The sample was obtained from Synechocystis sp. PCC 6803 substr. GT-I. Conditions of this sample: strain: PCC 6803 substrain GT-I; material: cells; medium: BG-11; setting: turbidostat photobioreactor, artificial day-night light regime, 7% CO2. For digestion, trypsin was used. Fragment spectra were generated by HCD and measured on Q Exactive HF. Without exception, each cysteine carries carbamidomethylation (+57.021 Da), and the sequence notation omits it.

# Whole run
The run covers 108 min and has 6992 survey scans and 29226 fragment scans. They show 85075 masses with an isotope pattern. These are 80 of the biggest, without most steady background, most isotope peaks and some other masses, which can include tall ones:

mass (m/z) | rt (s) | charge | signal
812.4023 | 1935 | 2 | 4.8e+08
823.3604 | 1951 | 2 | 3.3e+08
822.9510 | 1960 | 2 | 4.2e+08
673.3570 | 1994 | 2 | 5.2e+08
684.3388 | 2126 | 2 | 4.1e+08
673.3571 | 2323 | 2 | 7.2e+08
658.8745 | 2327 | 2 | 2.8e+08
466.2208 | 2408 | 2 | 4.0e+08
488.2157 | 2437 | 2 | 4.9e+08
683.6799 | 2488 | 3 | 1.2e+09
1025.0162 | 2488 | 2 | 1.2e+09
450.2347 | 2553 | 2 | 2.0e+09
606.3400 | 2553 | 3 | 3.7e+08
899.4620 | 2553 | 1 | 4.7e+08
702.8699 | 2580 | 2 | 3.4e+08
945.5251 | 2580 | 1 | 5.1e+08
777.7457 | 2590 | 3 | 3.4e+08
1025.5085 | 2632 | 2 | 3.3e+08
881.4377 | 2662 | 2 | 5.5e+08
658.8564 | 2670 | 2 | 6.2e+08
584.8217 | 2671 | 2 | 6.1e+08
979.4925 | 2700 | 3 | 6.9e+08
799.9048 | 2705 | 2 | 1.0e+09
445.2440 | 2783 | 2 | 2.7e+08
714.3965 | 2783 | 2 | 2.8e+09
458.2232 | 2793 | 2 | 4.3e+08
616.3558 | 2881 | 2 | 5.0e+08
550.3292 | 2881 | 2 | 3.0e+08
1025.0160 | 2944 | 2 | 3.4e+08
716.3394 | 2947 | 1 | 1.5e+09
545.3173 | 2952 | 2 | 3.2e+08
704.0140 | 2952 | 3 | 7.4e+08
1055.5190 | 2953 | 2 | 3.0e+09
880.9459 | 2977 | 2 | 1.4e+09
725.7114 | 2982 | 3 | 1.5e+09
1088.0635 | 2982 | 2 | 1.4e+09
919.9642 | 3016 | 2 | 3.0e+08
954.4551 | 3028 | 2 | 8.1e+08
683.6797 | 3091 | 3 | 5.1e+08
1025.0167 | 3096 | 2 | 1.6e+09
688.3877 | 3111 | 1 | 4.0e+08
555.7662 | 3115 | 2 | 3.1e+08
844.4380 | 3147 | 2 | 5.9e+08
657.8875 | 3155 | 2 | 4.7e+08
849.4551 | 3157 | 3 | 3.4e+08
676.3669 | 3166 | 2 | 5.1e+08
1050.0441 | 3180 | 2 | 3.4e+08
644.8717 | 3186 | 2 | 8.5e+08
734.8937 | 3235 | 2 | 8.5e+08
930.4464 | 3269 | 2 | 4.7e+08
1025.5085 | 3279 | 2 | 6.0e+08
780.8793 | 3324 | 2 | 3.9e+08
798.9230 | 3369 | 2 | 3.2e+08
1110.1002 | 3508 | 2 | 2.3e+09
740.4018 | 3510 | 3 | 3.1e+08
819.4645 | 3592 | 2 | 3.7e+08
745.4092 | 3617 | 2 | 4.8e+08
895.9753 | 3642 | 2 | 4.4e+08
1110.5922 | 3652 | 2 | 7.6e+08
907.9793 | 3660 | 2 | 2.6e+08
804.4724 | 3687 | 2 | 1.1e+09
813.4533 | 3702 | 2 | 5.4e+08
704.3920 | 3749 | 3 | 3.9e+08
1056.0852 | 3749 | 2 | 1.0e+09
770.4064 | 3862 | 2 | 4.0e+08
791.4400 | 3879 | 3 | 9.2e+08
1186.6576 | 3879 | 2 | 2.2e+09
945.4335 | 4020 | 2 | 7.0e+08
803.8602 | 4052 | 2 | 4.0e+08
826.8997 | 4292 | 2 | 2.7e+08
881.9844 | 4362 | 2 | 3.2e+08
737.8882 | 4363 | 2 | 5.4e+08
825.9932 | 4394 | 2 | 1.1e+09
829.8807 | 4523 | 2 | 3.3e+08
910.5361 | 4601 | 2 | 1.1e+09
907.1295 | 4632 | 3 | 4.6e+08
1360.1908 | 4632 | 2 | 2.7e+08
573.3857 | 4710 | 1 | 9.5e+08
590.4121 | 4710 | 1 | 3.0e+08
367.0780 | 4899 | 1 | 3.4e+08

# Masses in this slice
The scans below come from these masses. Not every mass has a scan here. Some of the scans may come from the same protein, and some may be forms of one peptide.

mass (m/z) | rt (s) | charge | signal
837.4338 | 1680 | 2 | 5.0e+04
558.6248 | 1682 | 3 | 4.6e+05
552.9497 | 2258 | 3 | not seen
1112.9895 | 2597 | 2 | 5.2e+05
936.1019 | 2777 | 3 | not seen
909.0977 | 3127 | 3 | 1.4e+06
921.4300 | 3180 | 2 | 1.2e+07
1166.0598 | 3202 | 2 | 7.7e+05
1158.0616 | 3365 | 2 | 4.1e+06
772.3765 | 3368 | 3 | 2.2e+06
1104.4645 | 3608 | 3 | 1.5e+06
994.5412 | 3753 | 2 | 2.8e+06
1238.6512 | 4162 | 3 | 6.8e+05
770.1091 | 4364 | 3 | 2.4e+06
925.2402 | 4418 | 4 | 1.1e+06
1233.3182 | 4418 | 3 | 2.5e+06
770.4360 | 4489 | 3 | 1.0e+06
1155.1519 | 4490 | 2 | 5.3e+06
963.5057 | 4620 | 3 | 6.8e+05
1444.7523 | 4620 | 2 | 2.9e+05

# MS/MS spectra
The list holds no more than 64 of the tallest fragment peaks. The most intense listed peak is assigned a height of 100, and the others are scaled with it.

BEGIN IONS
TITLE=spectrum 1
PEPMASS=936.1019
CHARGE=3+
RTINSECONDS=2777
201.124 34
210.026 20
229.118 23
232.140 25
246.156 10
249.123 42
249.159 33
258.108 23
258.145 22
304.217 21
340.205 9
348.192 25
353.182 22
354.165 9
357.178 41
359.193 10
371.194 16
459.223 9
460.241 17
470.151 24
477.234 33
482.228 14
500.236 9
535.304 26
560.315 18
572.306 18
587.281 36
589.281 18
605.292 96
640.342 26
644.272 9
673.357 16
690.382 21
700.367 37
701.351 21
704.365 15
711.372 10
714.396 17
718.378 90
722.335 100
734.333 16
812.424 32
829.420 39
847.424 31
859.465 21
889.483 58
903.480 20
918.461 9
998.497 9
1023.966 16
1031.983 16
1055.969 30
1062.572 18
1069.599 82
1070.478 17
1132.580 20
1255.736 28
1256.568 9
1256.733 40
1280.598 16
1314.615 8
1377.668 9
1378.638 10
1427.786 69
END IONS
Assignments: 232.140 is y2 +GR, 640.342 is y6, 711.372 is y7 +A, 812.424 is y8 +T, 1062.572 is y10 +HI, 1055.969 is y19++, 1023.966 is y19-CH4SO++, 249.159 is a2
Proposed peptides:
#1 IYGEMVGYAM(ox)TCDAYHITAPVPDGR isolated at M+3 (likely)
Protein: 3-oxoacyl-[acyl-carrier-protein] synthase 2 (fabF, P73283), if the peptide is right

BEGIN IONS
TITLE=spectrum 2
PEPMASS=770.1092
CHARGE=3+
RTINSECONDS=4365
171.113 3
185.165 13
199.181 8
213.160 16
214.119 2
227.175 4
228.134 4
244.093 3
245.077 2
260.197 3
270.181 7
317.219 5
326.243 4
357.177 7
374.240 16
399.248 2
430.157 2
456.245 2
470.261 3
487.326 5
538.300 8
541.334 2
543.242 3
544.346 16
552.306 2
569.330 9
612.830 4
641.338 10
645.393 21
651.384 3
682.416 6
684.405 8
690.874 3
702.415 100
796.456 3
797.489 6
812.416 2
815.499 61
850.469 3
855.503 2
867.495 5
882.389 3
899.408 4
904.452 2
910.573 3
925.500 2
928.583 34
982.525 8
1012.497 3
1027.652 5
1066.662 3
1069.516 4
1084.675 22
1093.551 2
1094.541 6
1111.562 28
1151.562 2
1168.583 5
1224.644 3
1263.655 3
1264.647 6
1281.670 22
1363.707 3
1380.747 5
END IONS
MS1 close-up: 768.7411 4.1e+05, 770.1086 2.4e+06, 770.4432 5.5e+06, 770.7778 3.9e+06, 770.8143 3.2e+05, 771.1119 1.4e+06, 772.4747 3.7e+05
Assignments: 260.197 is y2 +LK, 317.219 is y3 +G, 374.240 is y4 +G, 487.326 is y5 +I, 544.346 is y6 +G, 645.393 is y7 +T, 702.415 is y8 +G, 815.499 is y9 +I, 928.583 is y10 +L, 1027.652 is y11 +V, 1084.675 is y12 +G, 213.160 is b2 +LV, 326.243 is b3 +I, 569.330 is b5 +NE, 682.416 is b6 +L, 796.456 is b7 +N, 867.495 is b8 +A, 982.525 is b9 +D, 1111.562 is b10 +E, 1224.644 is b11 +I, 1281.670 is b12 +G, 1380.747 is b13 +V, 684.405 is y8-H2O, 797.489 is y9-H2O, 399.248 is y9-H2O++, 910.573 is y10-H2O, 1066.662 is y12-H2O, 552.306 is b5-NH3, 850.469 is b8-NH3, 1093.551 is b10-H2O, 1094.541 is b10-NH3, 1263.655 is b12-H2O, 1264.647 is b12-NH3, 1363.707 is b13-NH3, 185.165 is a2, 541.334 is a5, 171.113 is int IG, 199.181 is int LI-CO, 227.175 is int LI, 228.134 is int IN, 244.093 is int NE, 245.077 is int DE, 270.181 is int IGV, 357.177 is int INE, 430.157 is int NADE, 456.245 is int VINE, 470.261 is int INEL
Proposed peptides:
#1 LVINELNADEIGVLIGTGIGGLK (confident)
Protein: 3-oxoacyl-[acyl-carrier-protein] synthase 2 (fabF, P73283)

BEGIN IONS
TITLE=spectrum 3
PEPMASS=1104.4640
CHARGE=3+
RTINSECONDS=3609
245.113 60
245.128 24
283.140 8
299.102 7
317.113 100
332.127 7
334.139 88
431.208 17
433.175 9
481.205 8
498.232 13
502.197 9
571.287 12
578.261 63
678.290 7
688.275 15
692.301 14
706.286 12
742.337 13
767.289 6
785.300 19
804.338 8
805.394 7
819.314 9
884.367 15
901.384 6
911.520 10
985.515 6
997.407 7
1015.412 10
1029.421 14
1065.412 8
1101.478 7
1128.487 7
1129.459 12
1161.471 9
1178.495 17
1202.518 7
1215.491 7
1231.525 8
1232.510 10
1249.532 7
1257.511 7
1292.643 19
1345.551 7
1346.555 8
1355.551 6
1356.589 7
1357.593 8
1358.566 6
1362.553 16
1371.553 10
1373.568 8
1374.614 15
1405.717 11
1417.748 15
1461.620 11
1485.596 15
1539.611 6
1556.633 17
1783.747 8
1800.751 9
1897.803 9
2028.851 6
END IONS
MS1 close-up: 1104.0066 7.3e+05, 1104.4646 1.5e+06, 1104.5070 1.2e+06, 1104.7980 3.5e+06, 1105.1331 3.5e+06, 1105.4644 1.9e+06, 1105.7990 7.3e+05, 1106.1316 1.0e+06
Assignments: 334.139 is y2 +WE, 481.205 is y3 +F, 578.261 is y4 +P, 692.301 is y5 +N, 1101.478 is y9, 1202.518 is y10 +T, 1362.553 is y11 +C, 1461.620 is y12 +V, 332.127 is b3 +AEM, 433.175 is b4 +T, 706.286 is b6 +SW, 1065.412 is b9 +MNN, 1178.495 is b10 +L, 1249.532 is b11 +A, 502.197 is b5-H2O, 688.275 is b6-H2O, 819.314 is b7-H2O, 1161.471 is b10-NH3, 1231.525 is b11-H2O, 1232.510 is b11-NH3, 1346.555 is b12-NH3, 1358.566 is b24-H2O++, 678.290 is a6, 431.208 is int PFW
Proposed peptides:
#1 AEMTSWMNNLANNQNMVCTHGQSNPFWE (confident)
Protein: Sll1426 protein (sll1426, P73941)

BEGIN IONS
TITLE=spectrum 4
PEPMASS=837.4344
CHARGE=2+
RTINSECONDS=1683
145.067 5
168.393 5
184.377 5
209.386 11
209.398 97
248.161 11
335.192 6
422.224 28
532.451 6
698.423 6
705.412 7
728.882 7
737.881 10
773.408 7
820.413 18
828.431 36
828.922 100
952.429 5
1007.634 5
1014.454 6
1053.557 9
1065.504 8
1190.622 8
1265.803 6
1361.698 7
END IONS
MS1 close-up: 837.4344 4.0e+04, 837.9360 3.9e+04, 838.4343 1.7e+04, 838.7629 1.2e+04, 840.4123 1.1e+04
Assignments: 248.161 is y2 +TK, 335.192 is y3 +S, 422.224 is y4 +S, 705.412 is y7 +IAV, 1053.557 is y10 +AYN, 1190.622 is y11 +H, 1361.698 is y13 +GN, 737.881 is y14++ +L, 773.408 is y15++ +A, 728.882 is y14-H2O++, 952.429 is b9-NH3, 1065.504 is b10-NH3, 828.431 is precursor-H2O++, 828.922 is precursor-NH3++
Proposed peptides:
#1 QALGNHAYNIAVSSTK (confident)
Protein: 3-oxoacyl-[acyl-carrier-protein] synthase 2 (fabF, P73283)

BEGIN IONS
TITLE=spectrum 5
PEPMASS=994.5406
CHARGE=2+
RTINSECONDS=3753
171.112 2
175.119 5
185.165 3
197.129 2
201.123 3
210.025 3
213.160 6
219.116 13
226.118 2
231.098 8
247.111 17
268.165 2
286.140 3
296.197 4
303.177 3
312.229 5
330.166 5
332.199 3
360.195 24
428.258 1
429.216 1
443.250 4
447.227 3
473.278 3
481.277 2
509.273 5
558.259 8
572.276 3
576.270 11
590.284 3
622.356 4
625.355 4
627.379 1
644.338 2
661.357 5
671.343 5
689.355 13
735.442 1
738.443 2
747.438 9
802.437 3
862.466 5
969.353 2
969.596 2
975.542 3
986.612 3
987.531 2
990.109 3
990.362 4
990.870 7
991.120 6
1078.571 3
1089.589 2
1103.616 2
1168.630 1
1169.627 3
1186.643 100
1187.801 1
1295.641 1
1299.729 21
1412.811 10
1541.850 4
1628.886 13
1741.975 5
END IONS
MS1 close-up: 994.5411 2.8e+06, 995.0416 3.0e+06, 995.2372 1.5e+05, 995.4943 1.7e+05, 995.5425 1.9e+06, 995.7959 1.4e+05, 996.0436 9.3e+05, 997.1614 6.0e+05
Assignments: 175.119 is y1 +R, 747.438 is y7, 862.466 is y8 +D, 975.542 is y9 +L, 1089.589 is y10 +N, 1186.643 is y11 +P, 1299.729 is y12 +L, 1412.811 is y13 +L, 1541.850 is y14 +E, 1628.886 is y15 +S, 1741.975 is y16 +I, 247.111 is b2 +M(ox)V, 360.195 is b3 +I, 447.227 is b4 +S, 576.270 is b5 +E, 689.355 is b6 +L, 802.437 is b7 +L, 1168.630 is y11-H2O, 1169.627 is y11-NH3, 296.197 is b3-CH4SO, 429.216 is b4-H2O, 558.259 is b5-H2O, 625.355 is b6-CH4SO, 671.343 is b6-H2O, 738.443 is b7-CH4SO, 219.116 is a2, 332.199 is a3, 661.357 is a6, 171.112 is int GL, 185.165 is int VI-CO, 201.123 is int IS, 213.160 is int VI, 330.166 is int ISE, 443.250 is int ISEL
Proposed peptides:
#1 M(ox)VISELLPNLDSGLTTLR (confident)
Protein: inositol-phosphate phosphatase (cysQ, Q55507)

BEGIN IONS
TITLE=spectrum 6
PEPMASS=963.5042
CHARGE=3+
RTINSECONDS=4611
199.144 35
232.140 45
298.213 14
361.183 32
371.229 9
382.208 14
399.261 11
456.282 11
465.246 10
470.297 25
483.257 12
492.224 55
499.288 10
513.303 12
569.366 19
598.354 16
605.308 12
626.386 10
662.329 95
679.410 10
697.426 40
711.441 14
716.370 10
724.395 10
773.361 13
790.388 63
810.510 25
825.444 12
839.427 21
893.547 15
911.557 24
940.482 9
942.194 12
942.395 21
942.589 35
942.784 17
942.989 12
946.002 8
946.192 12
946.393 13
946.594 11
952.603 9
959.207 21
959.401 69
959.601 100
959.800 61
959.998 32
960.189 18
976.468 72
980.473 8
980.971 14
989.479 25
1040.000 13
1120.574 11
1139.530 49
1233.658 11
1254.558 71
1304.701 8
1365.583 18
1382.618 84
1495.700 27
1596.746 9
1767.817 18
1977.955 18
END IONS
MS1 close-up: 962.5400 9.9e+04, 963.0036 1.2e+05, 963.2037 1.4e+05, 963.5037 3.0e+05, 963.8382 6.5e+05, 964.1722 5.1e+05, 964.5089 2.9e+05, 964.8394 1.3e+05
Assignments: 232.140 is y2 +GR, 361.183 is y3 +E, 492.224 is y4 +M, 605.308 is y5 +L, 662.329 is y6 +G, 790.388 is y7 +Q, 976.468 is y8 +W, 1139.530 is y9 +Y, 1254.558 is y10 +D, 1382.618 is y11 +Q, 1495.700 is y12 +L, 1596.746 is y13 +T, 1767.817 is y15 +GN, 1977.955 is y17 +PI, 989.479 is y17++, 1040.000 is y18++ +T, 199.144 is b2 +VV, 298.213 is b3 +V, 399.261 is b4 +T, 456.282 is b5 +G, 569.366 is b6 +L, 626.386 is b7 +G, 697.426 is b8 +A, 810.510 is b9 +I, 911.557 is b10 +T, 773.361 is y7-NH3, 1365.583 is y11-NH3, 980.473 is y17-H2O++, 980.971 is y17-NH3++, 679.410 is b8-H2O, 893.547 is b10-H2O, 371.229 is int VTGL, 382.208 is int PIGN, 483.257 is int PIGNT
Proposed peptides:
#1 VVVTGLGAITPIGNTLQDYWQGLMEGR (confident)
Protein: 3-oxoacyl-[acyl-carrier-protein] synthase 2 (fabF, P73283)

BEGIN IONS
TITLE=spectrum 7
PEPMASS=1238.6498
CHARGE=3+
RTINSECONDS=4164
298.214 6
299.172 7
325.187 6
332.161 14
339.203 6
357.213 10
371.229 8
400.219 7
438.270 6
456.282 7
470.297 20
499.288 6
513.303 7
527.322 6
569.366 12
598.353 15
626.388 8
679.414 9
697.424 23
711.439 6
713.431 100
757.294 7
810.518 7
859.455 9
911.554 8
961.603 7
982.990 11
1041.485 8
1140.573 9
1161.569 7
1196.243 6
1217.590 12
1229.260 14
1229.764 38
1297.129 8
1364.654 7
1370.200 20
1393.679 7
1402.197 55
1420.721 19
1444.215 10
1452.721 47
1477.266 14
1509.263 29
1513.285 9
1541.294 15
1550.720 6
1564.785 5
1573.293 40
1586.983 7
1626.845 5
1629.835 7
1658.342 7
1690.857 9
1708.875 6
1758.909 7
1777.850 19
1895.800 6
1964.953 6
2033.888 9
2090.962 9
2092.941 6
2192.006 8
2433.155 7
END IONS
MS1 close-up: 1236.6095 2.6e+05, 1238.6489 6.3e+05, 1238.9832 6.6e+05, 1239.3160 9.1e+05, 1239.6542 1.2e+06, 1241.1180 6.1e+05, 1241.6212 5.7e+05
Relative to scan 6, the neutral mass is about 825.44 Da heavier. Shared peaks include scan 6's b3, b5, b6, b7, b8 and b10. Shifted by that mass, divided by the ion's charge: that scan's y9 to 1964.953 (y17 here), y17++ to 1402.197 (y25++ here), y18++ to 1452.721 (y26++ here).
Assignments: 713.431 is y7, 1964.953 is y17, 982.990 is y17++, 1297.129 is y23++, 1402.197 is y25++ +PI, 1452.721 is y26++ +T, 1509.263 is y27++ +I, 1573.293 is y29++ +GA, 1629.835 is y30++ +L, 1658.342 is y31++ +G, 1708.875 is y32++ +T, 298.214 is b3 +VVV, 456.282 is b5 +TG, 569.366 is b6 +L, 626.388 is b7 +G, 697.424 is b8 +A, 911.554 is b10 +IT, 1370.200 is y25-CH4SO++, 1393.679 is y25-NH3++, 1420.721 is y26-CH4SO++, 1444.215 is y26-NH3++, 1477.266 is y27-CH4SO++, 1541.294 is y29-CH4SO++, 1564.785 is y29-NH3++, 438.270 is b5-H2O, 679.414 is b8-H2O, 299.172 is int QGL, 325.187 is int GIGP, 357.213 is int VVTG, 371.229 is int VTGL
Proposed peptides:
#1 VVVTGLGAITPIGNTLQDYWQGLM(ox)EGRN(deam)GIGPITR (probable)
Protein: 3-oxoacyl-[acyl-carrier-protein] synthase 2 (fabF, P73283)

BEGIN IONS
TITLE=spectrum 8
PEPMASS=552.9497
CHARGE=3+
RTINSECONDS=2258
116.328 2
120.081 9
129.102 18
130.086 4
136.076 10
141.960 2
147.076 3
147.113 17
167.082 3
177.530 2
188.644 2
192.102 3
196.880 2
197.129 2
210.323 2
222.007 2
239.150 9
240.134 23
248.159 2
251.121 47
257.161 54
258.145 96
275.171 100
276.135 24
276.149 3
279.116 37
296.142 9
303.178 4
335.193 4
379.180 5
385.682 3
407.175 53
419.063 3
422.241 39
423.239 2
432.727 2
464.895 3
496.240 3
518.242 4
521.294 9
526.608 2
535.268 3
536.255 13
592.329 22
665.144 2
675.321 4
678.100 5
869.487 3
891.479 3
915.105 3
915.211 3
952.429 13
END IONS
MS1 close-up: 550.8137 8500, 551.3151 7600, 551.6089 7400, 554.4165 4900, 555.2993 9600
Assignments: 147.113 is y1 +K, 248.159 is y2 +T, 335.193 is y3 +S, 521.294 is y5 +VS, 592.329 is y6 +A, 675.321 is b7, 952.429 is b9 +YN, 129.102 is y1-H2O, 130.086 is y1-NH3, 136.076 is Imm-Y
Proposed peptides:
#1 (pyro)-QALGNHAYNIAVSSTK (probable)
Protein: 3-oxoacyl-[acyl-carrier-protein] synthase 2 (fabF, P73283)

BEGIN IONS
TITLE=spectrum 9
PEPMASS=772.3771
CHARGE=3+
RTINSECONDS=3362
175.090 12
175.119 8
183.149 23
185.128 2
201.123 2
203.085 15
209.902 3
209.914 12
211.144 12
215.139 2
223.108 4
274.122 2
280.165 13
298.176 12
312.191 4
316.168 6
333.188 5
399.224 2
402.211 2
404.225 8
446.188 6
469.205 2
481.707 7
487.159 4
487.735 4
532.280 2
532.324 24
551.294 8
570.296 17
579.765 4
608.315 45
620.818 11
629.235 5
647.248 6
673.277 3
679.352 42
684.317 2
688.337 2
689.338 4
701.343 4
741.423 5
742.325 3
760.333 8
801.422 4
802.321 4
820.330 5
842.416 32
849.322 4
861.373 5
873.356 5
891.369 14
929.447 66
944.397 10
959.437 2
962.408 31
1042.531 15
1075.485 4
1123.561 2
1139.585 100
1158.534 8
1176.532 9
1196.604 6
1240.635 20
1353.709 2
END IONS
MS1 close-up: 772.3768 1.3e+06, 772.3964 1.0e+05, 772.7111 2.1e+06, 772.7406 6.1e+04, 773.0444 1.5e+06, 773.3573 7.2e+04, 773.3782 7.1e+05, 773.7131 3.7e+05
Assignments: 175.119 is y1 +R, 333.188 is y3 +SA, 404.225 is y4 +A, 551.294 is y5 +F, 608.315 is y6 +G, 679.352 is y7 +A, 842.416 is y8 +Y, 929.447 is y9 +S, 1042.531 is y10 +L, 1139.585 is y11 +P, 570.296 is y11++, 1240.635 is y12 +T, 620.818 is y12++, 1353.709 is y13 +I, 203.085 is b2 +AM, 316.168 is b3 +I, 820.330 is b8, 891.369 is b9 +A, 962.408 is b10 +A, 1075.485 is b11 +I, 1176.532 is b12 +T, 673.277 is b7-H2O, 802.321 is b8-H2O, 873.356 is b9-H2O, 944.397 is b10-H2O, 1158.534 is b12-H2O, 175.090 is a2, 183.149 is int PL-CO, 185.128 is int AI, 201.123 is int LS, 211.144 is int PL, 215.139 is int IT, 274.122 is int IC, 280.165 is int PLS-H2O, 298.176 is int PLS, 312.191 is int ITP, 399.224 is int TPLS, 532.280 is int PLSYA
Proposed peptides:
#1 AMICGGTEAAITPLSYAGFASAR (confident)
Protein: 3-oxoacyl-[acyl-carrier-protein] synthase 2 (fabF, P73283)

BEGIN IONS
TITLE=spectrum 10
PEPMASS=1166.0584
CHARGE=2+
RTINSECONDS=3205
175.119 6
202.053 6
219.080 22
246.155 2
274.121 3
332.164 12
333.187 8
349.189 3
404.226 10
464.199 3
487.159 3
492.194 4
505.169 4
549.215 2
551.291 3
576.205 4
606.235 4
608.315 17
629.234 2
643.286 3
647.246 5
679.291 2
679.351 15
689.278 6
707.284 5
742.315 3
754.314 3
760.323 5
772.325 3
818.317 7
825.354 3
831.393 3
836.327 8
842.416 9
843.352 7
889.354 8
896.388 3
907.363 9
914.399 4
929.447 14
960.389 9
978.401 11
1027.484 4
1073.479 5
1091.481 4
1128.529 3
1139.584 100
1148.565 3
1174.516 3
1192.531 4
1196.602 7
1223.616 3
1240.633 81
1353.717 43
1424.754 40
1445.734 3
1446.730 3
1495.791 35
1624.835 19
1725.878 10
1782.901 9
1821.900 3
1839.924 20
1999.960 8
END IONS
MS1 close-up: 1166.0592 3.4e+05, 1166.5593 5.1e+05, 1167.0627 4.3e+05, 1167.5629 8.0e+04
Against scan 9, this peptide measures about 15.99 Da heavier. Shared peaks include that scan's y5, y6, y7, y8, y9, y11, y12 and y13. Moved by the same mass: scan 9's b2 to 219.080, b3 to 332.164, b8 to 836.327, b9 to 907.363, b10 to 978.401.
Assignments: 175.119 is y1 +R, 246.155 is y2 +A, 333.187 is y3 +S, 404.226 is y4 +A, 551.291 is y5 +F, 608.315 is y6 +G, 679.351 is y7 +A, 842.416 is y8 +Y, 929.447 is y9 +S, 1139.584 is y11 +PL, 1240.633 is y12 +T, 1353.717 is y13 +I, 1424.754 is y14 +A, 1495.791 is y15 +A, 1624.835 is y16 +E, 1725.878 is y17 +T, 1782.901 is y18 +G, 1839.924 is y19 +G, 1999.960 is y20 +C, 219.080 is b2 +AM(ox), 332.164 is b3 +I, 492.194 is b4 +C, 549.215 is b5 +G, 606.235 is b6 +G, 707.284 is b7 +T, 836.327 is b8 +E, 907.363 is b9 +A, 978.401 is b10 +A, 1091.481 is b11 +I, 1192.531 is b12 +T, 1223.616 is y12-NH3, 1821.900 is y19-H2O, 643.286 is b7-CH4SO, 689.278 is b7-H2O, 772.325 is b8-CH4SO, 818.317 is b8-H2O, 889.354 is b9-H2O, 914.399 is b10-CH4SO, 960.389 is b10-H2O, 1027.484 is b11-CH4SO, 1073.479 is b11-H2O, 1128.529 is b12-CH4SO, 1174.516 is b12-H2O, 464.199 is a4, 679.291 is a7, 274.121 is int IC
Proposed peptides:
#1 AM(ox)ICGGTEAAITPLSYAGFASAR (confident)
Protein: 3-oxoacyl-[acyl-carrier-protein] synthase 2 (fabF, P73283)

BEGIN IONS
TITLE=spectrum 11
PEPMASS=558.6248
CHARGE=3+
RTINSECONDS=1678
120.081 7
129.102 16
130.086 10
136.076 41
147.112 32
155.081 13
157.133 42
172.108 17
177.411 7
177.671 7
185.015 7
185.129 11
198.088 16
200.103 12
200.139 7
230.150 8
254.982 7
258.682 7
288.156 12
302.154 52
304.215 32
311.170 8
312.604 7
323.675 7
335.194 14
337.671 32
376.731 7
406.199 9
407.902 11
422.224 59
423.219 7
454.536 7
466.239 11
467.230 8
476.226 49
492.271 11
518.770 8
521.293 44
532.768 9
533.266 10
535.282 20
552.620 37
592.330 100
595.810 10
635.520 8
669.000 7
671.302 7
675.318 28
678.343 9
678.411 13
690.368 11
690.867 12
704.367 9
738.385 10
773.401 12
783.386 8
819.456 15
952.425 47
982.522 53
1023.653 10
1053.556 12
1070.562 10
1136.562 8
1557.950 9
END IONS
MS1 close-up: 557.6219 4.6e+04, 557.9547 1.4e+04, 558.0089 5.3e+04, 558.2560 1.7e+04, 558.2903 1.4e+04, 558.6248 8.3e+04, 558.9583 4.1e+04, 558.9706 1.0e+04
Same neutral mass as scan 4, at another charge and at about the same time. Recurring here: scan 4's y3, y4, y10 and y15++.
Assignments: 147.112 is y1 +K, 335.194 is y3 +ST, 422.224 is y4 +S, 521.293 is y5 +V, 592.330 is y6 +A, 819.456 is y8 +NI, 982.522 is y9 +Y, 1053.556 is y10 +A, 595.810 is y11++ +H, 773.401 is y15++, 200.103 is b2 +QA, 129.102 is y1-H2O, 130.086 is y1-NH3, 230.150 is y2-H2O, 288.156 is y6-NH3++, 518.770 is y10-NH3++, 466.239 is b5-H2O, 302.154 is b6-H2O++, 675.318 is b7-NH3, 337.671 is b7-H2O++, 952.425 is b9-NH3, 476.226 is b9-H2O++, 532.768 is b10-H2O++, 172.108 is a2, 552.620 is precursor-H2O+++, 157.133 is int AL-CO, 185.129 is int AL, 136.076 is Imm-Y, 533.266 is b10-H2O++ M+1
Proposed peptides:
#1 QALGNHAYNIAVSSTK (confident)
Protein: 3-oxoacyl-[acyl-carrier-protein] synthase 2 (fabF, P73283)

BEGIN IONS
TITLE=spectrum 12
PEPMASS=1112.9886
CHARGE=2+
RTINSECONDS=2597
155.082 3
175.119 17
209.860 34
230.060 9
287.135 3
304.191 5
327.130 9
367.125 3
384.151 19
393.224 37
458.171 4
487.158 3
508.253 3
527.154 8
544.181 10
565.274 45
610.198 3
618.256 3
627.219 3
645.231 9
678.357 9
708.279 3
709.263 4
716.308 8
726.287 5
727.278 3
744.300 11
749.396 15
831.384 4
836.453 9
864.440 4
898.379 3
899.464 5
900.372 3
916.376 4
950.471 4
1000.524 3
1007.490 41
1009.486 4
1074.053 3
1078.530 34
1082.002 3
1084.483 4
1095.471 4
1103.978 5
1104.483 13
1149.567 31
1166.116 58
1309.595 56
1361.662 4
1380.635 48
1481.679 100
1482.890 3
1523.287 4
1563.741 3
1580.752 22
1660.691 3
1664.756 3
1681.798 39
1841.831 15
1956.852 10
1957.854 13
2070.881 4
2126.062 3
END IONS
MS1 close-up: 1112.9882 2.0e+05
Assignments: 175.119 is y1 +R, 393.224 is y3 +AF, 508.253 is y4 +D, 565.274 is y5 +G, 678.357 is y6 +I, 749.396 is y7 +A, 950.471 is y9 +SN, 1007.490 is y10 +G, 1078.530 is y11 +A, 1149.567 is y12 +A, 1309.595 is y13 +C, 1380.635 is y14 +A, 1481.679 is y15 +T, 1580.752 is y16 +V, 1681.798 is y17 +T, 1841.831 is y18 +C, 1956.852 is y19 +N(deam), 2070.881 is y20 +N, 1084.483 is y21++ +P, 155.082 is b2 +GP, 384.151 is b4 +NN(deam), 544.181 is b5 +C, 645.231 is b6 +T, 744.300 is b7 +V, 916.376 is b9 +TA, 367.125 is b4-NH3, 527.154 is b5-NH3, 627.219 is b6-H2O, 726.287 is b7-H2O, 727.278 is b7-NH3, 898.379 is b9-H2O, 716.308 is a7, 1103.978 is precursor-H2O++, 1104.483 is precursor-NH3++, 287.135 is int AAGS, 327.130 is int PNN(deam), 487.158 is int PNN(deam)C, 1957.854 is y19 M+1
Proposed peptides:
#1 GPNN(deam)CTVTACAAGSNAIGDAFR (likely)
#2 GPN(deam)NCTVTACAAGSNAIGDAFR (unlikely)
The fragments leave the site open.
Protein: 3-oxoacyl-[acyl-carrier-protein] synthase 2 (fabF, P73283)

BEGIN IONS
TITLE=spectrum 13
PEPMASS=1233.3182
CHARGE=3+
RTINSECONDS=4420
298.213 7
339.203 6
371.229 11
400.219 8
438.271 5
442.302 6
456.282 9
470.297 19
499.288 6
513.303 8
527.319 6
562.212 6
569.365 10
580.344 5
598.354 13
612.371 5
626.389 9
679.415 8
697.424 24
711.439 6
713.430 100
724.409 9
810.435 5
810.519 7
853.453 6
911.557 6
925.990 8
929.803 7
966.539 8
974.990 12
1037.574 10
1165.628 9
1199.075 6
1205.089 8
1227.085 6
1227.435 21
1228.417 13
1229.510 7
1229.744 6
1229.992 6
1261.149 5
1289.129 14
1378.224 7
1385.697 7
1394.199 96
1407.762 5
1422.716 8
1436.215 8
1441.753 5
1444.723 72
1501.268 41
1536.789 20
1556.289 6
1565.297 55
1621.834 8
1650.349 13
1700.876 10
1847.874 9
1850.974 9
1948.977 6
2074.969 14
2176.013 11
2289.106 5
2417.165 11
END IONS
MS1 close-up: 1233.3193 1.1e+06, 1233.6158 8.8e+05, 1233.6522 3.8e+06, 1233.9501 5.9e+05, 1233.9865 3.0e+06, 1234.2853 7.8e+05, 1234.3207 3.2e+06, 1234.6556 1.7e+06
Relative to scan 7, the neutral mass is about 15.99 Da lighter. Recurring here: that scan's b3, b5, b6, b7, b8, b10 and y7. Moved by the same mass, divided by the ion's charge: that scan's y17 to 1948.977, y17++ to 974.990, y23++ to 1289.129, y25++ to 1394.199, y26++ to 1444.723.
Assignments: 713.430 is y7, 1948.977 is y17, 974.990 is y17++, 1289.129 is y23++, 1394.199 is y25++ +PI, 1444.723 is y26++ +T, 1501.268 is y27++ +I, 1536.789 is y28++ +A, 1565.297 is y29++ +G, 1621.834 is y30++ +L, 1650.349 is y31++ +G, 1700.876 is y32++ +T, 298.213 is b3 +VVV, 456.282 is b5 +TG, 569.365 is b6 +L, 626.389 is b7 +G, 697.424 is b8 +A, 911.557 is b10 +IT, 966.539 is y9-H2O, 1385.697 is y25-NH3++, 1436.215 is y26-NH3++, 1556.289 is y29-H2O++, 438.271 is b5-H2O, 679.415 is b8-H2O, 371.229 is int VTGL
Proposed peptides:
#1 VVVTGLGAITPIGNTLQDYWQGLMEGRN(deam)GIGPITR (probable)
Protein: 3-oxoacyl-[acyl-carrier-protein] synthase 2 (fabF, P73283)

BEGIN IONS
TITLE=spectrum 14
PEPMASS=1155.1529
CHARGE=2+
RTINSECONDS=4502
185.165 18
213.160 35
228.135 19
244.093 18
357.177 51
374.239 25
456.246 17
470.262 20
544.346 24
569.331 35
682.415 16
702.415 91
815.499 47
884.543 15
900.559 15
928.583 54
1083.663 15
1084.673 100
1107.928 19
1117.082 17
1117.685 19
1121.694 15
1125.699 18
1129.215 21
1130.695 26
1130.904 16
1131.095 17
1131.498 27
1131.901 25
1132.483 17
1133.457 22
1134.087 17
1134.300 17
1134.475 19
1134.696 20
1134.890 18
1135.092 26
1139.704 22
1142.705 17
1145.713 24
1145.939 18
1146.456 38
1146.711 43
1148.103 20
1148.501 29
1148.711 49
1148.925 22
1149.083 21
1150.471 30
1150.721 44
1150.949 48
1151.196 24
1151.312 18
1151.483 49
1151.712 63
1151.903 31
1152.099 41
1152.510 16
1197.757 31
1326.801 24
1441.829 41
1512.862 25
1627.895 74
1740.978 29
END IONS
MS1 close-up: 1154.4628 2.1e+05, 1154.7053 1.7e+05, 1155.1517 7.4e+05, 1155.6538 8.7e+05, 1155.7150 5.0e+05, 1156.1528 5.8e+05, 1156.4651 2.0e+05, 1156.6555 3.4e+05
Relative to scan 2, this peptide measures about 0.99 Da heavier. Recurring here: that scan's b5, b6, y4, y6, y8, y9, y10 and y12.
Assignments: 374.239 is y4, 544.346 is y6 +GI, 702.415 is y8 +GT, 815.499 is y9 +I, 928.583 is y10 +L, 1084.673 is y12 +GV, 1197.757 is y13 +I, 1326.801 is y14 +E, 1441.829 is y15 +D, 1512.862 is y16 +A, 1627.895 is y17 +N(deam), 1740.978 is y18 +L, 213.160 is b2 +LV, 569.331 is b5 +INE, 682.415 is b6 +L, 185.165 is a2, 228.135 is int GIG, 357.177 is int INE, 456.246 is int VINE, 470.262 is int INEL
Proposed peptides:
#1 LVINELN(deam)ADEIGVLIGTGIGGLK (confident)
Protein: 3-oxoacyl-[acyl-carrier-protein] synthase 2 (fabF, P73283)

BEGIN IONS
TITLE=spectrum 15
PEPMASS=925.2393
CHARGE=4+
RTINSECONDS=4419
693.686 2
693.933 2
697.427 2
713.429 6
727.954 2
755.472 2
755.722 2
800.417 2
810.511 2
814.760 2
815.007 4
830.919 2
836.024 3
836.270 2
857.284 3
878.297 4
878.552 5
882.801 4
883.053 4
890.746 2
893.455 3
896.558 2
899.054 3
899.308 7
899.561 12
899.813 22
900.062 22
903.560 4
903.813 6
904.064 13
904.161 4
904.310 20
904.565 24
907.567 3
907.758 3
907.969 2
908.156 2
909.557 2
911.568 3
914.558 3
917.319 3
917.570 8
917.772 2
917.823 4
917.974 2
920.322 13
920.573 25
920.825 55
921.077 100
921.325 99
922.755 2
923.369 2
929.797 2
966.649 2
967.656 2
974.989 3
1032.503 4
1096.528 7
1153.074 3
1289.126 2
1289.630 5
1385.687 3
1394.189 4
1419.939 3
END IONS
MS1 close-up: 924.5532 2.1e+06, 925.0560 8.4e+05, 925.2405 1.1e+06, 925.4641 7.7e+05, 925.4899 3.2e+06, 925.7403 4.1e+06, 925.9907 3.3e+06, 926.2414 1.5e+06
The same neutral mass as scan 13, at another charge and at about the same time. Recurring here: scan 13's b8, b10, y7, y17++, y23++ and y25++.
Assignments: 713.429 is y7, 800.417 is y15++, 893.455 is y16++ +W, 974.989 is y17++ +Y, 1032.503 is y18++ +D, 1096.528 is y19++ +Q, 1153.074 is y20++ +L, 1289.126 is y23++ +GNT, 1394.189 is y25++ +PI, 929.797 is y25+++, 697.427 is b8, 810.511 is b9 +I, 911.568 is b10 +T, 1385.687 is y25-NH3++, 1289.630 is y23++ M+1
Proposed peptides:
#1 VVVTGLGAITPIGNTLQDYWQGLMEGRN(deam)GIGPITR (likely)
Protein: 3-oxoacyl-[acyl-carrier-protein] synthase 2 (fabF, P73283), if the peptide is right

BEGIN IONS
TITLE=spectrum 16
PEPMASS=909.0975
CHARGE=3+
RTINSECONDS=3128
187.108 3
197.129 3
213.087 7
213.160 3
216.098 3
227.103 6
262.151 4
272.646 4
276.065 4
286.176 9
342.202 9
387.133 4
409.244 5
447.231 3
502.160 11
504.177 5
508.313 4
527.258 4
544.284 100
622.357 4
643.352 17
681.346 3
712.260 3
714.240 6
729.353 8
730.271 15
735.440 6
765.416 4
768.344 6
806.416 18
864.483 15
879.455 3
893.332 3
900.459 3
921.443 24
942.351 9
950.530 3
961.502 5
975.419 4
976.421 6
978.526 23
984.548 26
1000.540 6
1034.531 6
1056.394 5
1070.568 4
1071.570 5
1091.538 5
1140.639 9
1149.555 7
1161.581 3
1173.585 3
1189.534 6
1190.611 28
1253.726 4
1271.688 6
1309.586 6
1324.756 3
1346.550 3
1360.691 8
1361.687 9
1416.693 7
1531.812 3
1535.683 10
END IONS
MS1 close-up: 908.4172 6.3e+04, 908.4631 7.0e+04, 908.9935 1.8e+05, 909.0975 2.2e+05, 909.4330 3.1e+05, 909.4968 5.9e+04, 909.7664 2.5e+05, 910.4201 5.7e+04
Assignments: 262.151 is y2 +SR, 447.231 is y4 +GQ, 544.284 is y5 +P, 272.646 is y5++, 643.352 is y6 +V, 806.416 is y7 +Y, 921.443 is y8 +D, 1034.531 is y9 +L, 1149.555 is y10 +D, 1309.586 is y11 +C, 1535.683 is y13 +PE, 768.344 is y13++, 197.129 is b2 +VP, 508.313 is b5 +PTI, 622.357 is b6 +N, 735.440 is b7 +L, 864.483 is b8 +E, 978.526 is b9 +N, 1190.611 is b11 +PD, 1416.693 is b13 +PE, 527.258 is y5-NH3, 961.502 is b9-NH3, 1173.585 is b11-NH3, 950.530 is a9, 213.087 is int PD, 216.098 is int QS, 227.103 is int PE, 276.065 is int CD, 387.133 is int PEC, 409.244 is int PPTI, 502.160 is int DPEC, 504.177 is int CDLD, 714.240 is int PDPECD, 730.271 is int PECDLD
Proposed peptides:
#1 VPPTINLENPDPECDLDYVPGQSR (confident)
Protein: 3-oxoacyl-[acyl-carrier-protein] synthase 2 (fabF, P73283)

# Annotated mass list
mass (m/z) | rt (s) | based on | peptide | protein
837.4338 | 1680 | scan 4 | QALGNHAYNIAVSSTK | fabF
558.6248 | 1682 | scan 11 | QALGNHAYNIAVSSTK | fabF
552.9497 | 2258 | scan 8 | (pyro)-QALGNHAYNIAVSSTK | fabF
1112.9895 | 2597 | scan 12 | GPNN(deam)CTVTACAAGSNAIGDAFR (site uncertain) | fabF
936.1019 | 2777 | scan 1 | IYGEMVGYAM(ox)TCDAYHITAPVPDGR isolated at M+3 (uncertain) | fabF, if the peptide is right
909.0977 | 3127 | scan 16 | VPPTINLENPDPECDLDYVPGQSR | fabF
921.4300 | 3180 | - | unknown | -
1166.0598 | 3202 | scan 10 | AM(ox)ICGGTEAAITPLSYAGFASAR | fabF
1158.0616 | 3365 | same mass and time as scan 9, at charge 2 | AMICGGTEAAITPLSYAGFASAR | fabF
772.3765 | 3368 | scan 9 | AMICGGTEAAITPLSYAGFASAR | fabF
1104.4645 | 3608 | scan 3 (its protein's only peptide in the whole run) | AEMTSWMNNLANNQNMVCTHGQSNPFWE | Sll1426 protein (P73941) (rests on one peptide)
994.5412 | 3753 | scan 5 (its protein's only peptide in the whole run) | M(ox)VISELLPNLDSGLTTLR | cysQ (rests on one peptide)
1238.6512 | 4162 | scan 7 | VVVTGLGAITPIGNTLQDYWQGLM(ox)EGRN(deam)GIGPITR | fabF
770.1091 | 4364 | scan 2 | LVINELNADEIGVLIGTGIGGLK | fabF
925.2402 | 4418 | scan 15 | VVVTGLGAITPIGNTLQDYWQGLMEGRN(deam)GIGPITR (uncertain) | fabF, if the peptide is right
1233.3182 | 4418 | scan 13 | VVVTGLGAITPIGNTLQDYWQGLMEGRN(deam)GIGPITR | fabF
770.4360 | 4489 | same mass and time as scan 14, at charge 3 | LVINELN(deam)ADEIGVLIGTGIGGLK | fabF
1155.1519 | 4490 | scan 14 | LVINELN(deam)ADEIGVLIGTGIGGLK | fabF
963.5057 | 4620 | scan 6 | VVVTGLGAITPIGNTLQDYWQGLMEGR | fabF
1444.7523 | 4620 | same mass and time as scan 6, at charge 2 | VVVTGLGAITPIGNTLQDYWQGLMEGR | fabF

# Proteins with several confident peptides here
- Scans 2, 4, 6, 7, 8, 9, 10, 11, 12, 13, 14 and 16: 7 peptides of 3-oxoacyl-[acyl-carrier-protein] synthase 2 (fabF, P73283). These scans cover residues 9-43, 94-116, 158-179, 188-210, 324-339 and 366-389 of its 416 residues. Scans 1 and 15 may belong here too.